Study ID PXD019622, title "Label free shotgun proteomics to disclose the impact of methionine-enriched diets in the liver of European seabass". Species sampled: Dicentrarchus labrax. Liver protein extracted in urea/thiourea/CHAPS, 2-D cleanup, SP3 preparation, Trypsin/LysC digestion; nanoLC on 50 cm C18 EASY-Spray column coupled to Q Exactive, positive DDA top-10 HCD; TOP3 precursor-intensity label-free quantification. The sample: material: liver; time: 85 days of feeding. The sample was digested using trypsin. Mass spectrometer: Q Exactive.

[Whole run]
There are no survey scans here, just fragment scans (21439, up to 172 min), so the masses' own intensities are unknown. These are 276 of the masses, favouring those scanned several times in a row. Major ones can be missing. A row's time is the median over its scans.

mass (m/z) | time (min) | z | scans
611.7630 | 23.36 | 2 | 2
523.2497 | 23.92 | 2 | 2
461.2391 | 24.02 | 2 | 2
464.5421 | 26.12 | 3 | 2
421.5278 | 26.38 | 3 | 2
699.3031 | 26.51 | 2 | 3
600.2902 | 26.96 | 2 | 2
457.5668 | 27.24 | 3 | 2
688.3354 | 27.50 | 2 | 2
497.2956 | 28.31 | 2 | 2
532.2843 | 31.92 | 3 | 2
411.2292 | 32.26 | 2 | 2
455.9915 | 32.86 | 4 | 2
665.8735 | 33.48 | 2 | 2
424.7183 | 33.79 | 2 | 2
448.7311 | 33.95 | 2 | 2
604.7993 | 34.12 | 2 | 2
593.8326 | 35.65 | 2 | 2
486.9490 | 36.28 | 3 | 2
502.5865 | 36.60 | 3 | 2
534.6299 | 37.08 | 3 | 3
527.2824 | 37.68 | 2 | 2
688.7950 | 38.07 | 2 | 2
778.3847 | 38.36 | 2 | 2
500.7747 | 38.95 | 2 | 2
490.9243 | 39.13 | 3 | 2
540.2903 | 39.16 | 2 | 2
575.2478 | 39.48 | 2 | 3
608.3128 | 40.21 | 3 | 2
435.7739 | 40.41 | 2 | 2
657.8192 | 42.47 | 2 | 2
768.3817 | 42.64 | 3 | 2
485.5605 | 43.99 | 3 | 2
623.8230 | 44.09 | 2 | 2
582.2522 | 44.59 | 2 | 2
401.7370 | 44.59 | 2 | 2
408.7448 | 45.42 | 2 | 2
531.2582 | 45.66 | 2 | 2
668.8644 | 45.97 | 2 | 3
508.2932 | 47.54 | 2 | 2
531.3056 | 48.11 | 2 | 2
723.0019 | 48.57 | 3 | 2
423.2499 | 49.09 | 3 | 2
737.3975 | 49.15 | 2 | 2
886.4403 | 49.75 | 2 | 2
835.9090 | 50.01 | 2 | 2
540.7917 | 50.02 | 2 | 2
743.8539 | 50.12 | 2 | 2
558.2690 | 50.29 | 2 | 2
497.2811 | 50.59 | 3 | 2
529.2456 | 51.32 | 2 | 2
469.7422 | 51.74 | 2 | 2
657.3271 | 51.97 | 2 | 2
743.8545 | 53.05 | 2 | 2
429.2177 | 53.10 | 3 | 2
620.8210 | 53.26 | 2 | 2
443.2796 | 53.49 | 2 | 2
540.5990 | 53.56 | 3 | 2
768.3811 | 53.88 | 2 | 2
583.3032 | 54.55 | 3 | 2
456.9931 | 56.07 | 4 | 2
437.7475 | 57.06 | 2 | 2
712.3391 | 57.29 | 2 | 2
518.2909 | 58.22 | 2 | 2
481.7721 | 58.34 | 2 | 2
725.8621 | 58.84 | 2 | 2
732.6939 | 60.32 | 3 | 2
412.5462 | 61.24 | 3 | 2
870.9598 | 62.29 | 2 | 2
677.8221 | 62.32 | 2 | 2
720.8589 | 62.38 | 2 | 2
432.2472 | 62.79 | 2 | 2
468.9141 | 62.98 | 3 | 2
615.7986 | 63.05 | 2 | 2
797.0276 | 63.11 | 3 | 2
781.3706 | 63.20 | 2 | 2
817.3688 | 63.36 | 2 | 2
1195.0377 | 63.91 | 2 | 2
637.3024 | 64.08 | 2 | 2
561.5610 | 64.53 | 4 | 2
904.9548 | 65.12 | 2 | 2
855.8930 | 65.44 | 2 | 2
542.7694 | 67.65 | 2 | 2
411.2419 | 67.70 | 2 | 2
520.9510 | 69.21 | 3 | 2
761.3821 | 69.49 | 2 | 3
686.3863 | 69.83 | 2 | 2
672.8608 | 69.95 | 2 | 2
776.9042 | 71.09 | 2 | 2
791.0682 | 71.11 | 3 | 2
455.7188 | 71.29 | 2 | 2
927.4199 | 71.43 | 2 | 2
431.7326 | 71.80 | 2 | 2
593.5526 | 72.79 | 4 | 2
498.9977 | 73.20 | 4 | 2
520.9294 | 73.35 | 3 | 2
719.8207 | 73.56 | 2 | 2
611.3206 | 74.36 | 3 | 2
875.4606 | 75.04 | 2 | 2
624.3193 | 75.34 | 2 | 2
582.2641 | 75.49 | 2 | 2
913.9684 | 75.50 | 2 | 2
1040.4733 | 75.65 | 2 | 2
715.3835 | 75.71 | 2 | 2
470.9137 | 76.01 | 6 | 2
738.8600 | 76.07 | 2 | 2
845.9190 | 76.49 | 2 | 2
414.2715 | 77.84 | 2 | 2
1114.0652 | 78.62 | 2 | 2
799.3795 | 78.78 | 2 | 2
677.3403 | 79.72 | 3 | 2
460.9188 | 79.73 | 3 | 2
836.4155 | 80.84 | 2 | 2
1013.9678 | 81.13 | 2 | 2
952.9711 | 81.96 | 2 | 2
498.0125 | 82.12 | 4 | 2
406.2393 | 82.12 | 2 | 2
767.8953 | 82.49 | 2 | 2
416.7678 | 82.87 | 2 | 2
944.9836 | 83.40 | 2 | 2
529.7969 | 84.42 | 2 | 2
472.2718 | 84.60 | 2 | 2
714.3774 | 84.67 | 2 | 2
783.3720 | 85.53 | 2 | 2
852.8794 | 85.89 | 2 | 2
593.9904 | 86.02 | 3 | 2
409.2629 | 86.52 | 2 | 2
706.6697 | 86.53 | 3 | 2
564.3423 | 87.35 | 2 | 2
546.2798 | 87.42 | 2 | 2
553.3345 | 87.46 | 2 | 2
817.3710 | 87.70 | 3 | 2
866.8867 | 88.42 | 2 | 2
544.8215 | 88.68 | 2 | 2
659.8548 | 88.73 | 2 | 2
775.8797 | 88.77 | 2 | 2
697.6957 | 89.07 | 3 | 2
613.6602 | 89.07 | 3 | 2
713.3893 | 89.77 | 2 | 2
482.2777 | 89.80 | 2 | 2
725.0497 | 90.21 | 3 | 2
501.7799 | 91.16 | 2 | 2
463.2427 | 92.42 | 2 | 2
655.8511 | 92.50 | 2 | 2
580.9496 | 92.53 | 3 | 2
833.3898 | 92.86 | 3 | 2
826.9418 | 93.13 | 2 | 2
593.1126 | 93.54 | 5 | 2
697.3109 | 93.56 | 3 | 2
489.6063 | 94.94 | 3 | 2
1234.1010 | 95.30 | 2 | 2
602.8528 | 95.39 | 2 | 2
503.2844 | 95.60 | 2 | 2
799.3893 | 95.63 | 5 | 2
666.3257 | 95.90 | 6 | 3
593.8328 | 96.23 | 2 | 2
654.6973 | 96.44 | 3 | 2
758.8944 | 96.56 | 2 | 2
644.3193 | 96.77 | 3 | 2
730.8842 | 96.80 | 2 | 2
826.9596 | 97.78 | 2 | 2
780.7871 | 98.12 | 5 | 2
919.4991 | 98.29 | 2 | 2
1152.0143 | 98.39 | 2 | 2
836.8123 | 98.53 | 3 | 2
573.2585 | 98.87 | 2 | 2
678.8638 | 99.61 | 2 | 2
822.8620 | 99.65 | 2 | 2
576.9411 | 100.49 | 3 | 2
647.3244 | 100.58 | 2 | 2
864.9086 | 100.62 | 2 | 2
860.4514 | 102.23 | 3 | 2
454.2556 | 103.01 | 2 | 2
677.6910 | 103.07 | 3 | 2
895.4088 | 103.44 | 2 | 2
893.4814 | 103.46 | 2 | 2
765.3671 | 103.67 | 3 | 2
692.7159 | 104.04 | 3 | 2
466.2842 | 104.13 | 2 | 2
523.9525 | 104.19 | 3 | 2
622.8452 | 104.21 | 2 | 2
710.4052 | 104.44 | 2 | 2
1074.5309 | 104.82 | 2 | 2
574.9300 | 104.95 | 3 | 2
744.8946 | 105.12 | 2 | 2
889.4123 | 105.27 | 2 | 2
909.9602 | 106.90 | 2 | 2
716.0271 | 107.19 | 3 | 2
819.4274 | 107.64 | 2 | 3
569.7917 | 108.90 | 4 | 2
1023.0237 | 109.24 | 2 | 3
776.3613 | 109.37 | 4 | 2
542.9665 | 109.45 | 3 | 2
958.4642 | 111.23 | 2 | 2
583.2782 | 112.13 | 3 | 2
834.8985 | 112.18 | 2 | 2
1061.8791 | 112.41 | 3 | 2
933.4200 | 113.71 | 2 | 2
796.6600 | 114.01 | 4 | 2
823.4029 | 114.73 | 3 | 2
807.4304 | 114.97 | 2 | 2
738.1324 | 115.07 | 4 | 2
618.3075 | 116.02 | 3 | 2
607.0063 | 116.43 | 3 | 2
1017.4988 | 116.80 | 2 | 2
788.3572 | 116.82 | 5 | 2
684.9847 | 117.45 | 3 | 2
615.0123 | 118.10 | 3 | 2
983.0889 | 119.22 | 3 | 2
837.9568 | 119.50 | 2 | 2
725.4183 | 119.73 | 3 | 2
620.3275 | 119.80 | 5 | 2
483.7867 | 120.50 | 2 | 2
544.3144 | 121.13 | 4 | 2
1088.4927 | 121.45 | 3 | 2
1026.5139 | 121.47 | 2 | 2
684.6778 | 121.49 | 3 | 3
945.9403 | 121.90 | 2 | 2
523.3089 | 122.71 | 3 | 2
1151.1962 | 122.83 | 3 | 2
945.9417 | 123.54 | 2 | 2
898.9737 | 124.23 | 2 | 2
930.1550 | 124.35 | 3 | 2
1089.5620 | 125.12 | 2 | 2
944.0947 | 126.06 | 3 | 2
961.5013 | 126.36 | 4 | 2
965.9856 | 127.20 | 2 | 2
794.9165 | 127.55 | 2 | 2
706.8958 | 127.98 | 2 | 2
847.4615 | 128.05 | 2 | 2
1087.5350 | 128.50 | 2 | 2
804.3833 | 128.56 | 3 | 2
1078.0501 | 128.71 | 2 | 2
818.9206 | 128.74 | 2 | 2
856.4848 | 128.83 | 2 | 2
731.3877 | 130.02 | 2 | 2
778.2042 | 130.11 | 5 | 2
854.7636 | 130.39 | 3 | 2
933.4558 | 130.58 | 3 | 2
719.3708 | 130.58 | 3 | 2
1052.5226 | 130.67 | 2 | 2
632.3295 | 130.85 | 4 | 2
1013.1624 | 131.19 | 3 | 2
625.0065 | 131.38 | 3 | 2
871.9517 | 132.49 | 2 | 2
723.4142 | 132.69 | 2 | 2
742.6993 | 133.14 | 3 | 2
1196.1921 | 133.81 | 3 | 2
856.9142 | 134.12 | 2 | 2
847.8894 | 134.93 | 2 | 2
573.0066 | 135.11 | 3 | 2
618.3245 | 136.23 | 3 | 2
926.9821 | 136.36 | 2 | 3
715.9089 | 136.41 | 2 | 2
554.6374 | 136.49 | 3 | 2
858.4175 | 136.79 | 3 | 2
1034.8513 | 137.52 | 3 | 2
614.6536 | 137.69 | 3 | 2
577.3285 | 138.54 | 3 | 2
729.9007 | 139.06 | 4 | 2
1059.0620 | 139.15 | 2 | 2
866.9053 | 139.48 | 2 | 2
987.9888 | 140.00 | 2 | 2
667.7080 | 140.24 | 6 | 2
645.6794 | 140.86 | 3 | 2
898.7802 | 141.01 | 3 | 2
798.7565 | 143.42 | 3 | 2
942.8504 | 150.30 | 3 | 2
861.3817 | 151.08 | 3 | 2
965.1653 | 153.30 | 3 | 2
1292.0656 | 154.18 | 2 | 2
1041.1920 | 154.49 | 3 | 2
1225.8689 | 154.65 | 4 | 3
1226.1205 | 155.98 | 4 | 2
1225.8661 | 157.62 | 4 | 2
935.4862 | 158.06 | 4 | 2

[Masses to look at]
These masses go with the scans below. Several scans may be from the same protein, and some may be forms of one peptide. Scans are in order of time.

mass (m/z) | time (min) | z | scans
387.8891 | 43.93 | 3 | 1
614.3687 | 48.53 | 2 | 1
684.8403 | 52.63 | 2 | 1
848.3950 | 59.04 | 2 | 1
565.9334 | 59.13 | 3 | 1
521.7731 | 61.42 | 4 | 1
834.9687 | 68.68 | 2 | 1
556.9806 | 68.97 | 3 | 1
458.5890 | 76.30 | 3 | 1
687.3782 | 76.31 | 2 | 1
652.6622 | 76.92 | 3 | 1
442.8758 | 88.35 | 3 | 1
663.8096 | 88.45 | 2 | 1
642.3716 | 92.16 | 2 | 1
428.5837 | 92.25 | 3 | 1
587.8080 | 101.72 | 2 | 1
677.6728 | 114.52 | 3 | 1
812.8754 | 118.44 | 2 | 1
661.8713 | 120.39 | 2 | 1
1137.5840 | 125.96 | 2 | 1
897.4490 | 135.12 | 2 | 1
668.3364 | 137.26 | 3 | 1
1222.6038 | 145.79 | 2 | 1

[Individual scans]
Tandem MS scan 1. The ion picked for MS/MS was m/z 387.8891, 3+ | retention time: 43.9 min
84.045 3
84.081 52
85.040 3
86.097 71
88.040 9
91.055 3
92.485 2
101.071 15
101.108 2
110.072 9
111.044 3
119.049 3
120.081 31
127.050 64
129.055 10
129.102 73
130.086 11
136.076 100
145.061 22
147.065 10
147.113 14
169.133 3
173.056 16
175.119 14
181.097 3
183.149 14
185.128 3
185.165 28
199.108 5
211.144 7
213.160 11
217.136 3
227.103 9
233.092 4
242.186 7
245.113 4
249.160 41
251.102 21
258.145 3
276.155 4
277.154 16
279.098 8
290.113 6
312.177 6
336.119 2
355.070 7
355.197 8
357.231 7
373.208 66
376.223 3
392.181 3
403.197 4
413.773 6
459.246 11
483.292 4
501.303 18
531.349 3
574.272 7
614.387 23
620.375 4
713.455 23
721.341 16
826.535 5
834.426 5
Likeliest peptide: GDYLVLKPEK
Certainty: 99%
From: L-2-hydroxyglutarate dehydrogenase, mitochondrial (l2hgdh, A0A8C4IQ18)
Peaks accounted for: imm E-H2O = 84.045; imm K-NH3 = 84.081; imm L/I = 86.097; imm D = 88.040; imm K = 101.108; y1-H2O = 129.102; y1-NH3 = 130.086; imm Y = 136.076; a2 = 145.061; y1 = 147.113; b2 = 173.056; internal-LV-CO = 185.165; internal-PE-CO = 199.108; internal-LV = 213.160; internal-PE = 227.103; internal-LK = 242.186; internal-YL-CO = 249.160; internal-DY-CO = 251.102; y2-H2O = 258.145; y2 = 276.155; internal-YL = 277.154; internal-DY = 279.098; b3 = 336.119; y3-H2O = 355.197; y6++ = 357.231; y3 = 373.208; internal-YLV = 376.223; internal-DYL = 392.181; y7++ = 413.773; y4-H2O = 483.292; y4 = 501.303; y5 = 614.387; y6 = 713.455; y7 = 826.535

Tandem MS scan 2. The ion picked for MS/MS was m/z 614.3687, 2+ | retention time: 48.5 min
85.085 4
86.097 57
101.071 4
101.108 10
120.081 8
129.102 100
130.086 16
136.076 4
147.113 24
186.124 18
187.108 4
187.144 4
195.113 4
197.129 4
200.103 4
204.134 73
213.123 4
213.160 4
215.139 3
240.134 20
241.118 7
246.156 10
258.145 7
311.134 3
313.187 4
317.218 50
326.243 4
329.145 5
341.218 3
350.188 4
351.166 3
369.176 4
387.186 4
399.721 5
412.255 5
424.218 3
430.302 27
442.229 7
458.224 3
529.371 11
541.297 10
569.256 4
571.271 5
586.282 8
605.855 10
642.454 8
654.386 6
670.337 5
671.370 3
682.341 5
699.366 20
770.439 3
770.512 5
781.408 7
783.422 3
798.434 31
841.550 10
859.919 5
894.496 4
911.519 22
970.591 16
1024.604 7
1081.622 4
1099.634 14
Likeliest peptide: KEEAQLVILGK
Certainty: 99%
From: Electron transfer flavoprotein subunit beta (A0A8C4DI77)
Peaks accounted for: imm L/I = 86.097; imm Q = 101.071; a1 = 101.108; y1-H2O = 129.102; y1-NH3 = 130.086; y1 = 147.113; y2-H2O = 186.124; y2-NH3 = 187.108; internal-AQ = 200.103; y2 = 204.134; internal-LV = 213.160; b2-H2O = 240.134; b2-NH3 = 241.118; b2 = 258.145; internal-EAQ-H2O = 311.134; internal-AQL = 313.187; y3 = 317.218; internal-LVI = 326.243; internal-EAQ = 329.145; internal-QLV = 341.218; b6++ = 350.188; b3-H2O = 369.176; b3 = 387.186; b7++ = 399.721; internal-AQLV = 412.255; y4 = 430.302; internal-EAQL = 442.229; b4 = 458.224; y5 = 529.371; b5-NH3 = 569.256; b5 = 586.282; p-NH3++ = 605.855; y6 = 642.454; a6 = 671.370; b6-NH3 = 682.341; b6 = 699.366; a7 = 770.439; y7 = 770.512; b7-NH3 = 781.408; b7 = 798.434; y8 = 841.550; b8-NH3 = 894.496; b8 = 911.519; y9 = 970.591; b9 = 1024.604; b10 = 1081.622; y10 = 1099.634

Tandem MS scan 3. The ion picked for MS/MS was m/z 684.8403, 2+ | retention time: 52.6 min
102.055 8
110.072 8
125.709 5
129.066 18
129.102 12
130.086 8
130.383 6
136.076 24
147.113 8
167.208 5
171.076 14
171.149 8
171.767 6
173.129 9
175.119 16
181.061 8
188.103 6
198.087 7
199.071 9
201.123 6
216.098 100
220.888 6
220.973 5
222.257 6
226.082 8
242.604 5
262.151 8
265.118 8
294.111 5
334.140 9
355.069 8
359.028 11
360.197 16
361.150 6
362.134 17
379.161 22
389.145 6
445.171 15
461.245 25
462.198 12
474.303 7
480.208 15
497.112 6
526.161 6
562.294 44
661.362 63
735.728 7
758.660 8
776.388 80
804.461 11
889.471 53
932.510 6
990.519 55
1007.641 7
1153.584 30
Likeliest peptide: TNYTLDVTTGQR
Certainty: 99%
From: a variant or close relative of Synaptotagmin binding cytoplasmic RNA interacting protein (A0A8C4D9Y9)
Peaks accounted for: imm Y = 136.076; internal-VT-CO = 173.129; y1 = 175.119; a2 = 188.103; b2-H2O = 198.087; b2-NH3 = 199.071; internal-VT = 201.123; b2 = 216.098; internal-YT = 265.118; y3 = 360.197; b3-H2O = 361.150; b3-NH3 = 362.134; b3 = 379.161; y4 = 461.245; b4-H2O = 462.198; b4 = 480.208; y5 = 562.294; y6 = 661.362; y7 = 776.388; y8 = 889.471; y9 = 990.519; y10 = 1153.584

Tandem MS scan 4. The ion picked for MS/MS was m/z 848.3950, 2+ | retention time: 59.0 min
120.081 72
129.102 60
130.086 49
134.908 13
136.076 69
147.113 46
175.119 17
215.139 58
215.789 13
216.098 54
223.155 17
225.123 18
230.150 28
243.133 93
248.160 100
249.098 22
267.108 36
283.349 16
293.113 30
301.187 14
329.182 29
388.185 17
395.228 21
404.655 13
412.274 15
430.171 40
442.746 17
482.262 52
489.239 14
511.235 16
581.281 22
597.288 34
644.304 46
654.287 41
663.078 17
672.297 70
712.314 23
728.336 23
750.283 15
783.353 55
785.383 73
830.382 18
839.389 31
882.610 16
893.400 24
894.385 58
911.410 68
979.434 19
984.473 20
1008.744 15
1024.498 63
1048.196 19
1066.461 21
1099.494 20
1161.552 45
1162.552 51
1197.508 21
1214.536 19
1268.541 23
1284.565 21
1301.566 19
Likeliest peptide: ELYEHIQADDSFTK
Certainty: 99%
From: Terpene cyclase/mutase family member (lss, A0A8C4I6W1)
Peaks accounted for: imm F = 120.081; y1-H2O = 129.102; y1-NH3 = 130.086; imm Y = 136.076; y1 = 147.113; a2 = 215.139; b2-H2O = 225.123; y2-H2O = 230.150; b2 = 243.133; y2 = 248.160; internal-EH-H2O = 249.098; internal-EH = 267.108; internal-YE = 293.113; b3-H2O = 388.185; y3 = 395.228; internal-YEH = 430.171; y4 = 482.262; y10++ = 581.281; y5 = 597.288; a5 = 644.304; b5-H2O = 654.287; b5 = 672.297; y6 = 712.314; y7 = 783.353; b6 = 785.383; p-H2O++ = 839.389; y8-H2O = 893.400; y8-NH3 = 894.385; y8 = 911.410; b8 = 984.473; y9 = 1024.498; b9 = 1099.494; y10 = 1161.552; y10 iso1 = 1162.552; b10-NH3 = 1197.508; b10 = 1214.536; b11 = 1301.566

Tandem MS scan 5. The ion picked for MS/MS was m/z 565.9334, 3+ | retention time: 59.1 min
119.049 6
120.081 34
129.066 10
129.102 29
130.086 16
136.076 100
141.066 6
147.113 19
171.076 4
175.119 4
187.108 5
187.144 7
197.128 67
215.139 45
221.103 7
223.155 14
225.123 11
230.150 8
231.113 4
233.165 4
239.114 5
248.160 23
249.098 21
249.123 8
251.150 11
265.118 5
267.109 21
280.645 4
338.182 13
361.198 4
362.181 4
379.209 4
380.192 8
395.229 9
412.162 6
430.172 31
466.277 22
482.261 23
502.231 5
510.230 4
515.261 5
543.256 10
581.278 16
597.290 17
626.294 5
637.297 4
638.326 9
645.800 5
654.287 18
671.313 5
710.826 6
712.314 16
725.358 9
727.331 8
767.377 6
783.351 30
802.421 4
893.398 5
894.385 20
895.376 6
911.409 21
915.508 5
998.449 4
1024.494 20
Same neutral mass as scan 4, in a different charge state and at about the same time. The peaks in common include that scan's y3, y4, y5, y6, y7, y8, y9 and y10++.
Likeliest peptide: ELYEHIQADDSFTK
Certainty: 99%
From: Terpene cyclase/mutase family member (lss, A0A8C4I6W1)
Peaks accounted for: imm F = 120.081; y1-H2O = 129.102; y1-NH3 = 130.086; imm Y = 136.076; y1 = 147.113; a2 = 215.139; internal-HI-CO = 223.155; b2-H2O = 225.123; y2-H2O = 230.150; internal-FT-H2O = 231.113; internal-EH-CO = 239.114; y2 = 248.160; internal-EH-H2O = 249.098; internal-FT = 249.123; internal-HI = 251.150; internal-EH = 267.109; internal-EHI-H2O = 362.181; internal-HIQ = 379.209; internal-EHI = 380.192; y3 = 395.229; internal-YEH-H2O = 412.162; internal-YEH = 430.172; y4 = 482.261; internal-LYEH = 543.256; y10++ = 581.278; y5 = 597.290; y11++ = 645.800; b5-H2O = 654.287; y6 = 712.314; y12++ = 727.331; b6-H2O = 767.377; y7 = 783.351; y8-H2O = 893.398; y8-NH3 = 894.385; y8 = 911.409; y9 = 1024.494

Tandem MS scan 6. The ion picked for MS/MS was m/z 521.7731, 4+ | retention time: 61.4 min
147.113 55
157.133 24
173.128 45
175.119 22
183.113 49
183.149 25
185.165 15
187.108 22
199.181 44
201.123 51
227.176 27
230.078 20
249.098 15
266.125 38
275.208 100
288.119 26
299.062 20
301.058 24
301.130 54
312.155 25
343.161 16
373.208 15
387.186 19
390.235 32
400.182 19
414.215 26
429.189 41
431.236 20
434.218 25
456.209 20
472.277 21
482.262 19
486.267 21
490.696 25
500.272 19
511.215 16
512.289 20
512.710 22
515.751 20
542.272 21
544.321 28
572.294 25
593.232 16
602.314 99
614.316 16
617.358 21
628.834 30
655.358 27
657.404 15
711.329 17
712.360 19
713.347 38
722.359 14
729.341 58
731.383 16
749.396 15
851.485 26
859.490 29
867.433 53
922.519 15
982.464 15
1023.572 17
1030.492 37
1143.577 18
Likeliest peptide: VTEGLNDVILYHQPDDKK
Certainty: 99%
From: Synaptotagmin binding cytoplasmic RNA interacting protein (A0A8C4D9Y9)
Peaks accounted for: y1 = 147.113; a2 = 173.128; b2-H2O = 183.113; y3-NH3++ = 187.108; internal-IL-CO = 199.181; b2 = 201.123; internal-IL = 227.176; internal-ND = 230.078; internal-HQ = 266.125; y2 = 275.208; internal-TEG = 288.119; internal-YH = 301.130; b3-H2O = 312.155; internal-LND = 343.161; y3-NH3 = 373.208; b4 = 387.186; y3 = 390.235; internal-GLND = 400.182; internal-LYH = 414.215; internal-YHQ = 429.189; y7++ = 434.218; internal-PDDK = 456.209; a5 = 472.277; b5-H2O = 482.262; b5 = 500.272; y8++ = 515.751; internal-LYHQ = 542.272; y9++ = 572.294; y5 = 602.314; b6 = 614.316; y10++ = 628.834; b7-H2O = 711.329; y6-H2O = 712.360; y6-NH3 = 713.347; b7 = 729.341; y7 = 867.433; y8 = 1030.492; y9 = 1143.577
Probably co-isolated: LSEPITAGHLINAAR (3+), giving y1 = 175.119; y4 = 431.236; y5 = 544.321; y6 = 657.404; y8 = 851.485; y9 = 922.519; y10 = 1023.572

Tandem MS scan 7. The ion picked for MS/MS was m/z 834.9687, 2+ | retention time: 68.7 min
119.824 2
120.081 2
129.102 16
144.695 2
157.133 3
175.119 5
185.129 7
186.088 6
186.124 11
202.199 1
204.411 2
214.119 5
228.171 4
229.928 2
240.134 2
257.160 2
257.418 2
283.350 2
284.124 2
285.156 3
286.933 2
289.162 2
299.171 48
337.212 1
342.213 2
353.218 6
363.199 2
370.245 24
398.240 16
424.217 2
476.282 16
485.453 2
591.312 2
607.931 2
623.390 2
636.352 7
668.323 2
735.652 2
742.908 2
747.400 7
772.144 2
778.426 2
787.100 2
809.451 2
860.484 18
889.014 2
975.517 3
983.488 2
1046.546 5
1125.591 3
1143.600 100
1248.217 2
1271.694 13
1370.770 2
Likeliest peptide: IANVKPADLGVDITSR
Certainty: 99%
From: Electron transfer flavoprotein subunit beta (A0A8C4DI77)
Peaks accounted for: a2 = 157.133; y1 = 175.119; b2 = 185.129; internal-AN = 186.088; internal-NV-CO = 186.124; internal-NV = 214.119; internal-VK = 228.171; internal-PAD = 284.124; internal-ANV = 285.156; b3 = 299.171; internal-NVK = 342.213; y3 = 363.199; a4 = 370.245; b4 = 398.240; y4 = 476.282; y5 = 591.312; b6 = 623.390; y12++ = 636.352; y14++ = 742.908; y7 = 747.400; y15++ = 778.426; b8 = 809.451; y8 = 860.484; y9 = 975.517; y10 = 1046.546; y11-H2O = 1125.591; y11 = 1143.600; y12 = 1271.694; y13 = 1370.770

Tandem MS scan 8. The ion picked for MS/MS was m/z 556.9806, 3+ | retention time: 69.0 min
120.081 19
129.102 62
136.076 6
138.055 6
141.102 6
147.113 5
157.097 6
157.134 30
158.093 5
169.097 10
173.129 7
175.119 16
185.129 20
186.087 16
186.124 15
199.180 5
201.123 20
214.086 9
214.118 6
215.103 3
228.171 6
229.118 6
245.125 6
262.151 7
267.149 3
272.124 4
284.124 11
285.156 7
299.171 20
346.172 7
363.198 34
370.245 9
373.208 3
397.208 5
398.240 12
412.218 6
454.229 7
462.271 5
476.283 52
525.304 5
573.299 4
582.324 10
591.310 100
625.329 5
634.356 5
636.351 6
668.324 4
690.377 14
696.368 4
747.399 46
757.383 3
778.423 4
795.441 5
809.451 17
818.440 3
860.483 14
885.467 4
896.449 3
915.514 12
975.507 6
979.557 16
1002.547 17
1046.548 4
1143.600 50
Same neutral mass as scan 7, in a different charge state and at about the same time. Recurring here: scan 7's y5, y7, y8, y9, y10, y11, y12++ and y15++.
Likeliest peptide: IANVKPADLGVDITSR
Certainty: 99%
From: Electron transfer flavoprotein subunit beta (A0A8C4DI77)
Peaks accounted for: internal-GV-CO = 129.102; internal-PA-CO = 141.102; internal-GV = 157.097; a2 = 157.134; y1-NH3 = 158.093; internal-PA = 169.097; y1 = 175.119; b2 = 185.129; internal-AN = 186.087; internal-NV-CO = 186.124; internal-DL-CO = 201.123; internal-NV = 214.118; internal-VD = 215.103; internal-VK = 228.171; internal-DL = 229.118; y2-NH3 = 245.125; y2 = 262.151; internal-GVD = 272.124; internal-PAD = 284.124; internal-ANV = 285.156; b3 = 299.171; y3-NH3 = 346.172; y3 = 363.198; a4 = 370.245; internal-PADL = 397.208; b4 = 398.240; internal-KPAD = 412.218; internal-PADLG = 454.229; y4 = 476.283; y5-H2O = 573.299; y5 = 591.310; y12++ = 636.351; y6 = 690.377; y7 = 747.399; y15++ = 778.423; b8 = 809.451; y8 = 860.483; y9 = 975.507; b10 = 979.557; y10 = 1046.548; y11 = 1143.600

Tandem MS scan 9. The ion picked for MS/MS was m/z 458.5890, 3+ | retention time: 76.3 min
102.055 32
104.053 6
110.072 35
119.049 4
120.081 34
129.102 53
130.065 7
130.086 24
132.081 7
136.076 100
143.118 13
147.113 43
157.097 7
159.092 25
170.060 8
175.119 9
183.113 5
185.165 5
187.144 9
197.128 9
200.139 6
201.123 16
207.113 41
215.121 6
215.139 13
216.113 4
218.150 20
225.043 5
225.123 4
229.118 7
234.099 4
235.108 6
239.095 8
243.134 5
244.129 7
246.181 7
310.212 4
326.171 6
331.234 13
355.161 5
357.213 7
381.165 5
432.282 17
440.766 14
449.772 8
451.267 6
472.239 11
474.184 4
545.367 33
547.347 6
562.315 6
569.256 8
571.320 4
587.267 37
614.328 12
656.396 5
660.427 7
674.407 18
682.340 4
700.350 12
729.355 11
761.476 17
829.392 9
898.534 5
Likeliest peptide: KDIDDLELTLAK
Certainty: 65%
Lower-ranked matches: KDIDDLEITLAK [30%]
From: Myosin heavy chain, fast skeletal muscle (LOC127357082, A0A8C4HIN1)
Peaks accounted for (top candidate): imm E = 102.055; y1-H2O = 129.102; y1-NH3 = 130.086; y1 = 147.113; y2-H2O = 200.139; y2-NH3 = 201.123; y2 = 218.150; b2 = 244.129; y3 = 331.234; b3 = 357.213; y4 = 432.282; b4 = 472.239; y5 = 545.367; b5-H2O = 569.256; b5 = 587.267; b11++ = 614.328; y6-H2O = 656.396; y6 = 674.407; b6-H2O = 682.340; b6 = 700.350; b7 = 829.392

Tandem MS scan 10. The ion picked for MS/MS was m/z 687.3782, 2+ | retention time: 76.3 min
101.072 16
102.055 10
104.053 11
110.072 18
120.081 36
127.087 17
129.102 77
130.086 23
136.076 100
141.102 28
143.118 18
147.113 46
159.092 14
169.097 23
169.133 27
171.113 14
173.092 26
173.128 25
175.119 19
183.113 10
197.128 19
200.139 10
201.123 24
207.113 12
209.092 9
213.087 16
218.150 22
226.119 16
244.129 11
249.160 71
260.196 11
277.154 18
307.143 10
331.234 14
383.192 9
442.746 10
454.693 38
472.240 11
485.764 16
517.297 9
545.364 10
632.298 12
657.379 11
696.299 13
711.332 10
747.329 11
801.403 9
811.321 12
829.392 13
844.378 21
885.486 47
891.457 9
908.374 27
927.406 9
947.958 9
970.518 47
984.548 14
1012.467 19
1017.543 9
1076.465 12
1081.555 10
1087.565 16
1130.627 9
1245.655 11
Likeliest peptide: KDIDDLELTLAK
Certainty: 65%
Lower-ranked matches: KDIDDLEITLAK [30%]
From: Myosin heavy chain, fast skeletal muscle (LOC127357082, A0A8C4HIN1)
Peaks accounted for (top candidate): imm E = 102.055; y1-H2O = 129.102; y1-NH3 = 130.086; y1 = 147.113; y2-H2O = 200.139; y2-NH3 = 201.123; y2 = 218.150; b2-H2O = 226.119; b2 = 244.129; y3 = 331.234; b4 = 472.240; y5 = 545.364; y6-NH3 = 657.379; a7 = 801.403; b7 = 829.392; y8-NH3 = 885.486; y9 = 1017.543; y10 = 1130.627; y11 = 1245.655

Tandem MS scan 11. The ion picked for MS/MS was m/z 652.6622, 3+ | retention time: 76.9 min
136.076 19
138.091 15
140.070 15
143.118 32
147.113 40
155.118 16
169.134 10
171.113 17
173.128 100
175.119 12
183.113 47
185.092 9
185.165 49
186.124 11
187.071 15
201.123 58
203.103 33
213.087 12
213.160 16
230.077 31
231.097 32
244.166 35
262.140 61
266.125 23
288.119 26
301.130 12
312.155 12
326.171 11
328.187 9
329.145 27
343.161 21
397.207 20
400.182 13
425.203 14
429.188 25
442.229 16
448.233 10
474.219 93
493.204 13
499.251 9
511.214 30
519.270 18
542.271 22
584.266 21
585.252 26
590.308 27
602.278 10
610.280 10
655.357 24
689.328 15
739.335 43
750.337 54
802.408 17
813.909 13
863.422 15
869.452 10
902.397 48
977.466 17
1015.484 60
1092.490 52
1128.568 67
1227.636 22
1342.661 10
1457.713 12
Against scan 6, this peptide measures about 128.10 Da lighter. The peaks in common include that scan's b2 and y1. Moved by the same mass: scan 6's y3 to 262.140 (y2 here), y5 to 474.219 (y4 here), y7 to 739.335 (y6 here), y8 to 902.397 (y7 here), y9 to 1015.484 (y8 here).
Likeliest peptide: VTEGLNDVILYHQPDDK
Certainty: 99%
From: Synaptotagmin binding cytoplasmic RNA interacting protein (A0A8C4D9Y9)
Peaks accounted for: imm Y = 136.076; internal-GL-CO = 143.118; y1 = 147.113; internal-GL = 171.113; a2 = 173.128; b2-H2O = 183.113; internal-PD-CO = 185.092; internal-VI-CO = 185.165; internal-EG = 187.071; b2 = 201.123; internal-TE-CO = 203.103; internal-PD = 213.087; internal-VI = 213.160; internal-ND = 230.077; internal-TE = 231.097; y2 = 262.140; internal-HQ = 266.125; internal-TEG = 288.119; internal-YH = 301.130; b3-H2O = 312.155; internal-DVI = 328.187; internal-NDV = 329.145; internal-LND = 343.161; internal-GLND = 400.182; internal-YHQ = 429.188; internal-LNDV = 442.229; y4 = 474.219; internal-LYHQ = 542.271; y5-H2O = 584.266; y5-NH3 = 585.252; y5 = 602.278; y6 = 739.335; y14++ = 813.909; y7 = 902.397; y8 = 1015.484; y9 = 1128.568; y10 = 1227.636; y11 = 1342.661

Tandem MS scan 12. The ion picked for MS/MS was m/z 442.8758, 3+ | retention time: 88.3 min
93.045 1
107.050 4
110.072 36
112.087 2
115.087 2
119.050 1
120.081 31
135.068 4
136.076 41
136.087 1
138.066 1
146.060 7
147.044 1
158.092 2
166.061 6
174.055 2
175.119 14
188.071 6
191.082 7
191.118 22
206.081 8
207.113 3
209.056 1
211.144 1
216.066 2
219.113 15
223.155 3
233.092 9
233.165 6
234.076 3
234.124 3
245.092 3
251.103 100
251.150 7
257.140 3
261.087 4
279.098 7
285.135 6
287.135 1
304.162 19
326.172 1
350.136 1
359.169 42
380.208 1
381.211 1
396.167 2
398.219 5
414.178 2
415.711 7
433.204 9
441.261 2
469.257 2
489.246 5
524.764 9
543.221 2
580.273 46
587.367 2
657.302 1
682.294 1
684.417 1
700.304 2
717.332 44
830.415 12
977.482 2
Likeliest peptide: DYAFIHFEER
Certainty: 99%
From: Synaptotagmin binding cytoplasmic RNA interacting protein (A0A8C4D9Y9)
Peaks accounted for: imm H = 110.072; imm R-NH3 = 112.087; imm F = 120.081; imm Y = 136.076; y1-NH3 = 158.092; y1 = 175.119; internal-AF-CO = 191.118; internal-AF = 219.113; internal-IH-CO = 223.155; a2 = 251.103; internal-IH = 251.150; internal-HF-CO = 257.140; b2-H2O = 261.087; b2 = 279.098; internal-HF = 285.135; y2-NH3 = 287.135; y2 = 304.162; b3 = 350.136; y5++ = 359.169; internal-HFE-H2O = 396.167; internal-FIH = 398.219; internal-HFE = 414.178; y6++ = 415.711; y3 = 433.204; internal-AFIH = 469.257; y7++ = 489.246; y8++ = 524.764; internal-HFEE = 543.221; y4 = 580.273; y5-NH3 = 700.304; y5 = 717.332; y6 = 830.415; y7 = 977.482

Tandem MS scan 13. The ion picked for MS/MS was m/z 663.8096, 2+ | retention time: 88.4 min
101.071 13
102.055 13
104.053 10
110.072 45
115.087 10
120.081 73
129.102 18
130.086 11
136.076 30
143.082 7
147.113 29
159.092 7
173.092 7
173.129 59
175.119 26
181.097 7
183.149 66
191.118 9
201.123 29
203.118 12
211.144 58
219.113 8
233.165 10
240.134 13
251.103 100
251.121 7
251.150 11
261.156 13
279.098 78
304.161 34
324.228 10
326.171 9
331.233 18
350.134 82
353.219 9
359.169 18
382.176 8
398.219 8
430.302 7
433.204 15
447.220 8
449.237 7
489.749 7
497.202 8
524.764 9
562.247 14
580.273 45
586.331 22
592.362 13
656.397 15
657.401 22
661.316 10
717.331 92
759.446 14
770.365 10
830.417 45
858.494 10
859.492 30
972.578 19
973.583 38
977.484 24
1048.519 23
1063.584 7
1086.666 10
Same neutral mass as scan 12, in a different charge state and at about the same time. Shared peaks include scan 12's y2, y3, y4, y5, y5++, y6, y7 and y8++.
Likeliest peptide: DYAFIHFEER
Certainty: 99%
From: Synaptotagmin binding cytoplasmic RNA interacting protein (A0A8C4D9Y9)
Peaks accounted for: imm E = 102.055; imm H = 110.072; imm F = 120.081; imm Y = 136.076; y1 = 175.119; internal-AF-CO = 191.118; internal-AF = 219.113; a2 = 251.103; internal-IH = 251.150; b2 = 279.098; y2 = 304.161; b3 = 350.134; y5++ = 359.169; internal-YAF = 382.176; internal-FIH = 398.219; y3 = 433.204; b4 = 497.202; y8++ = 524.764; y4 = 580.273; y5 = 717.331; y6 = 830.417; y7 = 977.484; y8 = 1048.519

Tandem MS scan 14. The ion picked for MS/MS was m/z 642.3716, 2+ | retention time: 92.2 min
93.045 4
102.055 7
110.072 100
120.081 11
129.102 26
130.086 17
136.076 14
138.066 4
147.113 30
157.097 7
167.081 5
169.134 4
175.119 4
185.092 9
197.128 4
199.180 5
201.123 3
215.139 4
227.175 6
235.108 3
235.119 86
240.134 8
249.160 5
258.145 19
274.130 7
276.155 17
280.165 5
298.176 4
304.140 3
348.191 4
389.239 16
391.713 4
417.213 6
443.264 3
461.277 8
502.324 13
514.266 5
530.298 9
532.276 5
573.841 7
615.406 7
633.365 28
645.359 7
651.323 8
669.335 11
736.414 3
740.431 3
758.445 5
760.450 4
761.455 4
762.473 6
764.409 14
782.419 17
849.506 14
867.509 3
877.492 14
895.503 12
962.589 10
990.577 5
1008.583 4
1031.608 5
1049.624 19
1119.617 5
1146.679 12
Likeliest peptide: HPSLSFILLEK
Certainty: 99%
From: L-2-hydroxyglutarate dehydrogenase, mitochondrial (l2hgdh, A0A8C4IQ18)
Peaks accounted for: imm E = 102.055; imm H = 110.072; imm F = 120.081; y1-H2O = 129.102; y1-NH3 = 130.086; y1 = 147.113; internal-PS-CO = 157.097; internal-PS-H2O = 167.081; internal-PS = 185.092; internal-IL-CO = 199.180; internal-SL = 201.123; internal-IL = 227.175; internal-SF = 235.108; b2 = 235.119; y2-H2O = 258.145; y2 = 276.155; internal-PSL-H2O = 280.165; internal-PSL = 298.176; b3-H2O = 304.140; internal-LSF = 348.191; y3 = 389.239; b7++ = 391.713; internal-LSFI = 461.277; y4 = 502.324; internal-PSLSF = 532.276; y10++ = 573.841; y5 = 615.406; p-H2O++ = 633.365; internal-PSLSFI = 645.359; b6-H2O = 651.323; b6 = 669.335; y6 = 762.473; b7-H2O = 764.409; b7 = 782.419; y7 = 849.506; a8 = 867.509; b8-H2O = 877.492; b8 = 895.503; y8 = 962.589; b9-H2O = 990.577; b9 = 1008.583; y9-H2O = 1031.608; y9 = 1049.624; b10-H2O = 1119.617; y10 = 1146.679

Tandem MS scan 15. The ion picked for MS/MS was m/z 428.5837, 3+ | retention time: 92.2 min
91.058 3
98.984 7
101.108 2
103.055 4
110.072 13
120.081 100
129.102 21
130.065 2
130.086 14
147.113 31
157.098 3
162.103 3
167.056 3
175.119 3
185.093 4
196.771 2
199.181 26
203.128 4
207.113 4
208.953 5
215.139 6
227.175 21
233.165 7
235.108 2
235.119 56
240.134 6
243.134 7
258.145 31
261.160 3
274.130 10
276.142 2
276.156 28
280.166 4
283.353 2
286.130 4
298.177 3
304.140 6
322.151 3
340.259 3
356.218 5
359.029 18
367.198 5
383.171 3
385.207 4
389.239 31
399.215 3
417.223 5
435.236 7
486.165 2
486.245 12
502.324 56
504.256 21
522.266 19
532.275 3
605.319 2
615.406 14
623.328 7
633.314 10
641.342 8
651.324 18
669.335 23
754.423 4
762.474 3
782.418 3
Same neutral mass as scan 14, at another charge and at about the same time. The peaks in common include scan 14's b6, b7, y1, y2, y3, y4, y5 and y6.
Likeliest peptide: HPSLSFILLEK
Certainty: 99%
From: L-2-hydroxyglutarate dehydrogenase, mitochondrial (l2hgdh, A0A8C4IQ18)
Peaks accounted for: imm K = 101.108; imm H = 110.072; imm F = 120.081; y1-H2O = 129.102; y1-NH3 = 130.086; y1 = 147.113; internal-PS-CO = 157.098; internal-PS = 185.093; internal-IL-CO = 199.181; internal-SF-CO = 207.113; internal-LE-CO = 215.139; internal-IL = 227.175; internal-FI-CO = 233.165; internal-SF = 235.108; b2 = 235.119; internal-LE = 243.134; y2-H2O = 258.145; internal-FI = 261.160; y2 = 276.156; internal-PSL-H2O = 280.166; internal-PSL = 298.177; b3-H2O = 304.140; b3 = 322.151; internal-ILL = 340.259; internal-LLE = 356.218; internal-PSLS = 385.207; y3 = 389.239; b4-H2O = 417.223; b4 = 435.236; y4 = 502.324; b5-H2O = 504.256; b5 = 522.266; internal-PSLSF = 532.275; y5 = 615.406; a6 = 641.342; b6-H2O = 651.324; b6 = 669.335; a7 = 754.423; y6 = 762.474; b7 = 782.418

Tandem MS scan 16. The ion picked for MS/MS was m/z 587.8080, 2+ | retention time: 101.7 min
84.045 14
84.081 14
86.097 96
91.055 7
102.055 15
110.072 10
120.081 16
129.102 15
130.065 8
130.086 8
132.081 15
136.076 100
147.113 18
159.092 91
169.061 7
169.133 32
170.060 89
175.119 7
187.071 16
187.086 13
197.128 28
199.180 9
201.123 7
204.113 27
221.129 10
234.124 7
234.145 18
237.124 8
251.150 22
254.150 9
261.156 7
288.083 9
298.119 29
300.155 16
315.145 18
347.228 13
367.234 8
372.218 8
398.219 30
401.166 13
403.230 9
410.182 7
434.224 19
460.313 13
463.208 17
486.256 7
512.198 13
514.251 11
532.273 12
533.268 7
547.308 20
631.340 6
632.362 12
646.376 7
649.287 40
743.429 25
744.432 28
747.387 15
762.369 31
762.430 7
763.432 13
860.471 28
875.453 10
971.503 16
Likeliest peptide: WQLDGDLLSK
Certainty: 99%
From: 26S proteasome non-ATPase regulatory subunit 6 (psmd6, A0A8C4I8H1)
Peaks accounted for: imm Q-NH3 = 84.045; imm K-NH3 = 84.081; imm L/I = 86.097; y1-H2O = 129.102; y1-NH3 = 130.086; y1 = 147.113; imm W = 159.092; y2 = 234.145; internal-DGD = 288.083; b2-NH3 = 298.119; b2 = 315.145; y3 = 347.228; internal-LDGD = 401.166; y4 = 460.313; y9-NH3++ = 486.256; y6 = 632.362; y7 = 747.387; y8 = 860.471; y9-NH3 = 971.503
Probably co-isolated: IHFPLATYAPVISAEK (3+), giving b2 = 251.150; b3 = 398.219; y4 = 434.224; y5 = 547.308; y6 = 646.376; y7 = 743.429

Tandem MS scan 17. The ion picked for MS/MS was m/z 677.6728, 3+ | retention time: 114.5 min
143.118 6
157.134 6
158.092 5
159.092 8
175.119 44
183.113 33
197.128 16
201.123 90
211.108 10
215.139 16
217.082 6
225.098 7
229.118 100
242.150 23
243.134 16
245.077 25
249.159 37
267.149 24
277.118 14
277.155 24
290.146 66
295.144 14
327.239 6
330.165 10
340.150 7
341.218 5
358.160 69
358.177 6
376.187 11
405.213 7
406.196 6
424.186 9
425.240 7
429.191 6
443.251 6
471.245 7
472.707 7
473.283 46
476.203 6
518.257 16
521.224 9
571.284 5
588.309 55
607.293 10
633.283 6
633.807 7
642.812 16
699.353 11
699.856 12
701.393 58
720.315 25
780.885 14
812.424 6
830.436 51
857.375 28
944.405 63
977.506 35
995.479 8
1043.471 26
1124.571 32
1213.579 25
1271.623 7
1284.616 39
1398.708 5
Likeliest peptide: LDEIYIAGLVSHSDLDDR
Certainty: 99%
From: Synaptotagmin binding cytoplasmic RNA interacting protein (A0A8C4D9Y9)
Peaks accounted for: y1-NH3 = 158.092; y1 = 175.119; a2 = 201.123; b2-H2O = 211.108; internal-EI-CO = 215.139; internal-DE-CO = 217.082; internal-SH = 225.098; b2 = 229.118; internal-IAG = 242.150; internal-EI = 243.134; internal-DE = 245.077; internal-IY-CO = 249.159; internal-IY = 277.155; y2 = 290.146; a3 = 330.165; b3-H2O = 340.150; internal-AGLV = 341.218; b3 = 358.160; internal-YIAG = 405.213; internal-EIY = 406.196; y7++ = 429.191; a4 = 443.251; b4 = 471.245; y8++ = 472.707; y4 = 518.257; internal-DEIY = 521.224; y11++ = 607.293; y5 = 633.283; y12-H2O++ = 633.807; y12++ = 642.812; y13++ = 699.353; y13++ iso1 = 699.856; y6 = 720.315; y14++ = 780.885; y7 = 857.375; y8 = 944.405; y9 = 1043.471; y11 = 1213.579; y12 = 1284.616

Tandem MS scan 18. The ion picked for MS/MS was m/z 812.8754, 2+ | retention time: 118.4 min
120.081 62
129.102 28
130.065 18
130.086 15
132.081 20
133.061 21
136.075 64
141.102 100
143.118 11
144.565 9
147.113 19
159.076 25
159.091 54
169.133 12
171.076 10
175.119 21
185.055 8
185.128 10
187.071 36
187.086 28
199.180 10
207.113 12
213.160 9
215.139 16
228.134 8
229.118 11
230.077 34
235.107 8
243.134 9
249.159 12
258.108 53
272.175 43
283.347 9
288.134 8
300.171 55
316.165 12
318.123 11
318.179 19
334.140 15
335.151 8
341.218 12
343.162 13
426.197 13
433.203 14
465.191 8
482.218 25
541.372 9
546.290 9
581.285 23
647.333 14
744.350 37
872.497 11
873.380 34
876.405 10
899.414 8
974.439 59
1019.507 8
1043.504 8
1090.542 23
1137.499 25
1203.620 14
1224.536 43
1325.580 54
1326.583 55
Likeliest peptide: LWTSYTEYVFC[+57.0215]R
Certainty: 85%
Lower-ranked matches: IWTSYTEYVFC[+57.0215]R [10%]
From: Potassium channel tetramerisation domain containing 12.2 (A0A8C4IH18)
Peaks accounted for (top candidate): imm F = 120.081; imm Y = 136.075; imm W = 159.091; y1 = 175.119; a2 = 272.175; internal-WT = 288.134; b2 = 300.171; y2-NH3 = 318.123; y2 = 335.151; y3-NH3 = 465.191; y3 = 482.218; y4 = 581.285; y5 = 744.350; y7 = 974.439; y8 = 1137.499; y9 = 1224.536; y10 = 1325.580; y10 iso1 = 1326.583

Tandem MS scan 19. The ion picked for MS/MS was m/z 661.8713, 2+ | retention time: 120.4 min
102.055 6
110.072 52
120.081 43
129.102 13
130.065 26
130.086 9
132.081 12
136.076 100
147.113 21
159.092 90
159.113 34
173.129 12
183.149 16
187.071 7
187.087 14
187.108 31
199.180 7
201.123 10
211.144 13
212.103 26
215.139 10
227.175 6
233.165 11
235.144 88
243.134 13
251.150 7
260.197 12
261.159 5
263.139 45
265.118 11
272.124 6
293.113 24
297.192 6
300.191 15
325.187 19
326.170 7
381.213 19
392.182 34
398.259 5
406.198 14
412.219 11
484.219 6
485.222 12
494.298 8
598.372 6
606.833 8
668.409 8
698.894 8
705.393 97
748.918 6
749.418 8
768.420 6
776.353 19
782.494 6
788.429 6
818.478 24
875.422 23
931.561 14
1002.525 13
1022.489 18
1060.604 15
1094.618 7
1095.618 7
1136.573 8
Likeliest peptide: VYELLPNISFK
Certainty: 99%
From: Eukaryotic translation initiation factor 4E family member 3 (EIF4E3, E6ZFM3)
Peaks accounted for: imm E = 102.055; imm F = 120.081; y1-H2O = 129.102; y1-NH3 = 130.086; imm Y = 136.076; y1 = 147.113; internal-IS-CO = 173.129; internal-LP-CO = 183.149; internal-LL-CO = 199.180; internal-IS = 201.123; internal-LP = 211.144; internal-PN = 212.103; internal-EL-CO = 215.139; internal-LL = 227.175; a2 = 235.144; internal-EL = 243.134; b2 = 263.139; internal-YE-CO = 265.118; internal-YE = 293.113; internal-LPN = 325.187; y3 = 381.213; b3 = 392.182; internal-YEL = 406.198; internal-PNIS = 412.219; y4 = 494.298; y6 = 705.393; y7 = 818.478; y8 = 931.561; y9 = 1060.604

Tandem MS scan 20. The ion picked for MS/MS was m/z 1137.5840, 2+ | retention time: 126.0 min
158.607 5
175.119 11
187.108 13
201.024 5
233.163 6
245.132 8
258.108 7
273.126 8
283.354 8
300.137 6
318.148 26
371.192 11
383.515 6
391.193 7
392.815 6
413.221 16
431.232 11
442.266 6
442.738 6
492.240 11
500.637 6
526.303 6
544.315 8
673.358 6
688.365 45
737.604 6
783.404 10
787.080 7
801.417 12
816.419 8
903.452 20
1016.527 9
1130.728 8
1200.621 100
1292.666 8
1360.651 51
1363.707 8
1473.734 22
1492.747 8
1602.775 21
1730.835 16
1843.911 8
Likeliest peptide: SVMLLQELC[+57.0215]PSISQPVTSER
Certainty: 90%
From: Terpene cyclase/mutase family member (lss, A0A8C4I6W1)
Peaks accounted for: y1 = 175.119; b2 = 187.108; internal-ML = 245.132; internal-QE = 258.108; b3-H2O = 300.137; b3 = 318.148; internal-LQE = 371.192; y3 = 391.193; b4-H2O = 413.221; b4 = 431.232; y4 = 492.240; b5-H2O = 526.303; b5 = 544.315; y6 = 688.365; b7-H2O = 783.404; b7 = 801.417; y7 = 816.419; y8 = 903.452; y9 = 1016.527; y11 = 1200.621; y12 = 1360.651; y13 = 1473.734; y14 = 1602.775; y15 = 1730.835; y16 = 1843.911

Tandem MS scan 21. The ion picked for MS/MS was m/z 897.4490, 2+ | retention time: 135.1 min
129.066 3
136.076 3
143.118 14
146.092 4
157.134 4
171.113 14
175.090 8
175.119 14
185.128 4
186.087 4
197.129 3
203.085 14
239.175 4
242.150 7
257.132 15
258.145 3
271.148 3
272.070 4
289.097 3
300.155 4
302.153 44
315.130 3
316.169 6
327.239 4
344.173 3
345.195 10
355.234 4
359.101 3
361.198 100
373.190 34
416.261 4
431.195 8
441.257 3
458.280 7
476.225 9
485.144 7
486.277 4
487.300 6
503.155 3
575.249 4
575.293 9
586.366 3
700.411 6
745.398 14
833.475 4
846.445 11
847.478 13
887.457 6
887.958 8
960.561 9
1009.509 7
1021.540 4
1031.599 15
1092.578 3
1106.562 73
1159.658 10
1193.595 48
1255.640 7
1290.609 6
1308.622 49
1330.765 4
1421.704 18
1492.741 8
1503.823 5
Likeliest peptide: GIMALDSPYTGIVDWR
Certainty: 99%
From: L-2-hydroxyglutarate dehydrogenase, mitochondrial (l2hgdh, A0A8C4IQ18)
Peaks accounted for: imm Y = 136.076; a2 = 143.118; internal-AL-CO = 157.134; b2 = 171.113; internal-MA-CO = 175.090; y1 = 175.119; internal-AL = 185.128; internal-MA = 203.085; internal-ALD = 300.155; b3 = 302.153; internal-IMA = 316.169; y2-NH3 = 344.173; a4 = 345.195; y2 = 361.198; b4 = 373.190; internal-MALD = 431.195; a5 = 458.280; y3 = 476.225; b5 = 486.277; y4 = 575.293; y6 = 745.398; y7 = 846.445; y8 = 1009.509; y9 = 1106.562; y10 = 1193.595; y11-H2O = 1290.609; y11 = 1308.622; y12 = 1421.704; y13 = 1492.741

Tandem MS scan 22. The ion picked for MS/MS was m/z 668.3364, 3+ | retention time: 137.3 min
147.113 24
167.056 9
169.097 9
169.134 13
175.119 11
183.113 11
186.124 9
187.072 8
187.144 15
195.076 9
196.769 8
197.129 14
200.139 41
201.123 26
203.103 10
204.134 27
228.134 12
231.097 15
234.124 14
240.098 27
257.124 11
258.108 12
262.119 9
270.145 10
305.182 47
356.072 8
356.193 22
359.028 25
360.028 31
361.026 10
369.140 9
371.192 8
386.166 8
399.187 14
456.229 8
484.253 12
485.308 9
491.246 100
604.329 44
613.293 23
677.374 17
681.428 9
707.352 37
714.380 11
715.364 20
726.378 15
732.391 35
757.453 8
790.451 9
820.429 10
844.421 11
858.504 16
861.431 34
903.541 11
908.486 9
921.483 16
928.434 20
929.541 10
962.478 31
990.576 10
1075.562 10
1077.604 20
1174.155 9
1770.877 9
Likeliest peptide: NLQQEISDLTEQIGETGK
Certainty: 99%
From: Myosin heavy chain, fast skeletal muscle (LOC127357082, A0A8C4HIN1)
Peaks accounted for: y1 = 147.113; internal-IS-H2O = 183.113; y2-H2O = 186.124; internal-GE = 187.072; a2 = 200.139; internal-IS = 201.123; internal-TE-CO = 203.103; y2 = 204.134; b2 = 228.134; internal-TE = 231.097; internal-QE-H2O = 240.098; internal-QQ = 257.124; internal-QE = 258.108; y3 = 305.182; b3 = 356.193; internal-QEI = 371.192; internal-QQE = 386.166; b4 = 484.253; y5 = 491.246; y6 = 604.329; b5 = 613.293; y7-H2O = 714.380; y7-NH3 = 715.364; b6 = 726.378; y7 = 732.391; y8 = 861.431; b8 = 928.434; y9 = 962.478; y10 = 1075.562

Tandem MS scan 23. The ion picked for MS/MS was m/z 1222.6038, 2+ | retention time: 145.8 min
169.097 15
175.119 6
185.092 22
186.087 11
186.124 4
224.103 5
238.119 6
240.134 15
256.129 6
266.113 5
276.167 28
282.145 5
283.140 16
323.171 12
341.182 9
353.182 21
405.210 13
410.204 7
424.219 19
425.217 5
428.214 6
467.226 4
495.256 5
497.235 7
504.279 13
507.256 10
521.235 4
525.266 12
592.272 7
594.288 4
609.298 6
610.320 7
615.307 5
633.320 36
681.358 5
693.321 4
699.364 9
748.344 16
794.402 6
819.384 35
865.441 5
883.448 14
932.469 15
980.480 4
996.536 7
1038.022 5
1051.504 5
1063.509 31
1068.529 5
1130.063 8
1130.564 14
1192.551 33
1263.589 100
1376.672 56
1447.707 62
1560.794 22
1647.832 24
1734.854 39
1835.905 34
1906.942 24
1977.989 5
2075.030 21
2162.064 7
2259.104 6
Likeliest peptide: NAPSPAATSSLAIAEMIADEVETR
Certainty: 99%
From: L-2-hydroxyglutarate dehydrogenase, mitochondrial (l2hgdh, A0A8C4IQ18)
Peaks accounted for: internal-AP = 169.097; y1 = 175.119; internal-PS = 185.092; b2 = 186.087; internal-APS-H2O = 238.119; internal-PAA = 240.134; internal-APS = 256.129; b3-NH3 = 266.113; y2 = 276.167; internal-PSP = 282.145; b3 = 283.140; internal-PAAT = 341.182; internal-APSP = 353.182; y3 = 405.210; internal-PSPAA = 424.219; internal-PAATS = 428.214; b5 = 467.226; y4 = 504.279; b6-NH3 = 521.235; internal-PSPAAT = 525.266; b7-NH3 = 592.272; b7 = 609.298; y5-H2O = 615.307; y5 = 633.320; b8-NH3 = 693.321; y6 = 748.344; y7 = 819.384; y8 = 932.469; y20++ = 1038.022; b12-NH3 = 1051.504; y9 = 1063.509; b12 = 1068.529; y22++ = 1130.063; y22++ iso1 = 1130.564; y10 = 1192.551; y11 = 1263.589; y12 = 1376.672; y13 = 1447.707; y14 = 1560.794; y15 = 1647.832; y16 = 1734.854; y17 = 1835.905; y18 = 1906.942; y19 = 1977.989; y20 = 2075.030; y21 = 2162.064; y22 = 2259.104

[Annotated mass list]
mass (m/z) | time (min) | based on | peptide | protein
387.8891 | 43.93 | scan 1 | GDYLVLKPEK | l2hgdh
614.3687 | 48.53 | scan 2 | KEEAQLVILGK | Electron transfer flavoprotein subunit beta (A0A8C4DI77)
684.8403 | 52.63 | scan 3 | TNYTLDVTTGQR | a variant or close relative of Synaptotagmin binding cytoplasmic RNA interacting protein (A0A8C4D9Y9)
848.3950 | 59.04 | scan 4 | ELYEHIQADDSFTK | lss
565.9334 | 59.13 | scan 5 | ELYEHIQADDSFTK | lss
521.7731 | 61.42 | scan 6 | VTEGLNDVILYHQPDDKK | Synaptotagmin binding cytoplasmic RNA interacting protein (A0A8C4D9Y9)
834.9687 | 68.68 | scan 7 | IANVKPADLGVDITSR | Electron transfer flavoprotein subunit beta (A0A8C4DI77)
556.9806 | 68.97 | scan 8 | IANVKPADLGVDITSR | Electron transfer flavoprotein subunit beta (A0A8C4DI77)
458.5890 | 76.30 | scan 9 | KDIDDLELTLAK (I or L uncertain) | Myosin heavy chain, fast skeletal muscle (A0A8C4HIN1)
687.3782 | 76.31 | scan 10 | KDIDDLELTLAK (I or L uncertain) | Myosin heavy chain, fast skeletal muscle (A0A8C4HIN1)
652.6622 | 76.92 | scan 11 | VTEGLNDVILYHQPDDK | Synaptotagmin binding cytoplasmic RNA interacting protein (A0A8C4D9Y9)
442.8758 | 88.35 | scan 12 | DYAFIHFEER | Synaptotagmin binding cytoplasmic RNA interacting protein (A0A8C4D9Y9)
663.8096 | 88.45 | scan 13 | DYAFIHFEER | Synaptotagmin binding cytoplasmic RNA interacting protein (A0A8C4D9Y9)
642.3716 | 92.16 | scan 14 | HPSLSFILLEK | l2hgdh
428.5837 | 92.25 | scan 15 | HPSLSFILLEK | l2hgdh
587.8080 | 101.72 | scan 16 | WQLDGDLLSK | psmd6
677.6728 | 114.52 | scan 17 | LDEIYIAGLVSHSDLDDR | Synaptotagmin binding cytoplasmic RNA interacting protein (A0A8C4D9Y9)
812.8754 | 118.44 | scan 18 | LWTSYTEYVFC[+57.0215]R | Potassium channel tetramerisation domain containing 12.2 (A0A8C4IH18)
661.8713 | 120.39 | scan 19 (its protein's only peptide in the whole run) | VYELLPNISFK | EIF4E3 (rests on one peptide)
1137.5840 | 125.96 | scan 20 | SVMLLQELC[+57.0215]PSISQPVTSER | lss
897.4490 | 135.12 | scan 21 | GIMALDSPYTGIVDWR | l2hgdh
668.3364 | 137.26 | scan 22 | NLQQEISDLTEQIGETGK | Myosin heavy chain, fast skeletal muscle (A0A8C4HIN1)
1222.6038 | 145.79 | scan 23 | NAPSPAATSSLAIAEMIADEVETR | l2hgdh

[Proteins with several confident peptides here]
- Scans 1, 14, 15, 21 and 23: 4 peptides of L-2-hydroxyglutarate dehydrogenase, mitochondrial (l2hgdh, A0A8C4IQ18). These scans cover residues 84-94, 194-209, 296-305 and 450-473 of its 476 residues.
- Scans 2, 7 and 8: 2 peptides of Electron transfer flavoprotein subunit beta (A0A8C4DI77). These scans cover residues 138-148 and 230-245 of its 279 residues.
- Scans 3, 6, 11, 12, 13 and 17: 5 peptides of Synaptotagmin binding cytoplasmic RNA interacting protein (A0A8C4D9Y9) or of its close relatives.
- Scans 4, 5 and 20: 2 peptides of Terpene cyclase/mutase family member (lss, A0A8C4I6W1). These scans cover residues 319-332 and 464-483 of its 735 residues.
- Scans 9, 10 and 22: 2 peptides of Myosin heavy chain, fast skeletal muscle (LOC127357082, A0A8C4HIN1). These scans cover residues 945-956 and 1497-1514 of its 1951 residues.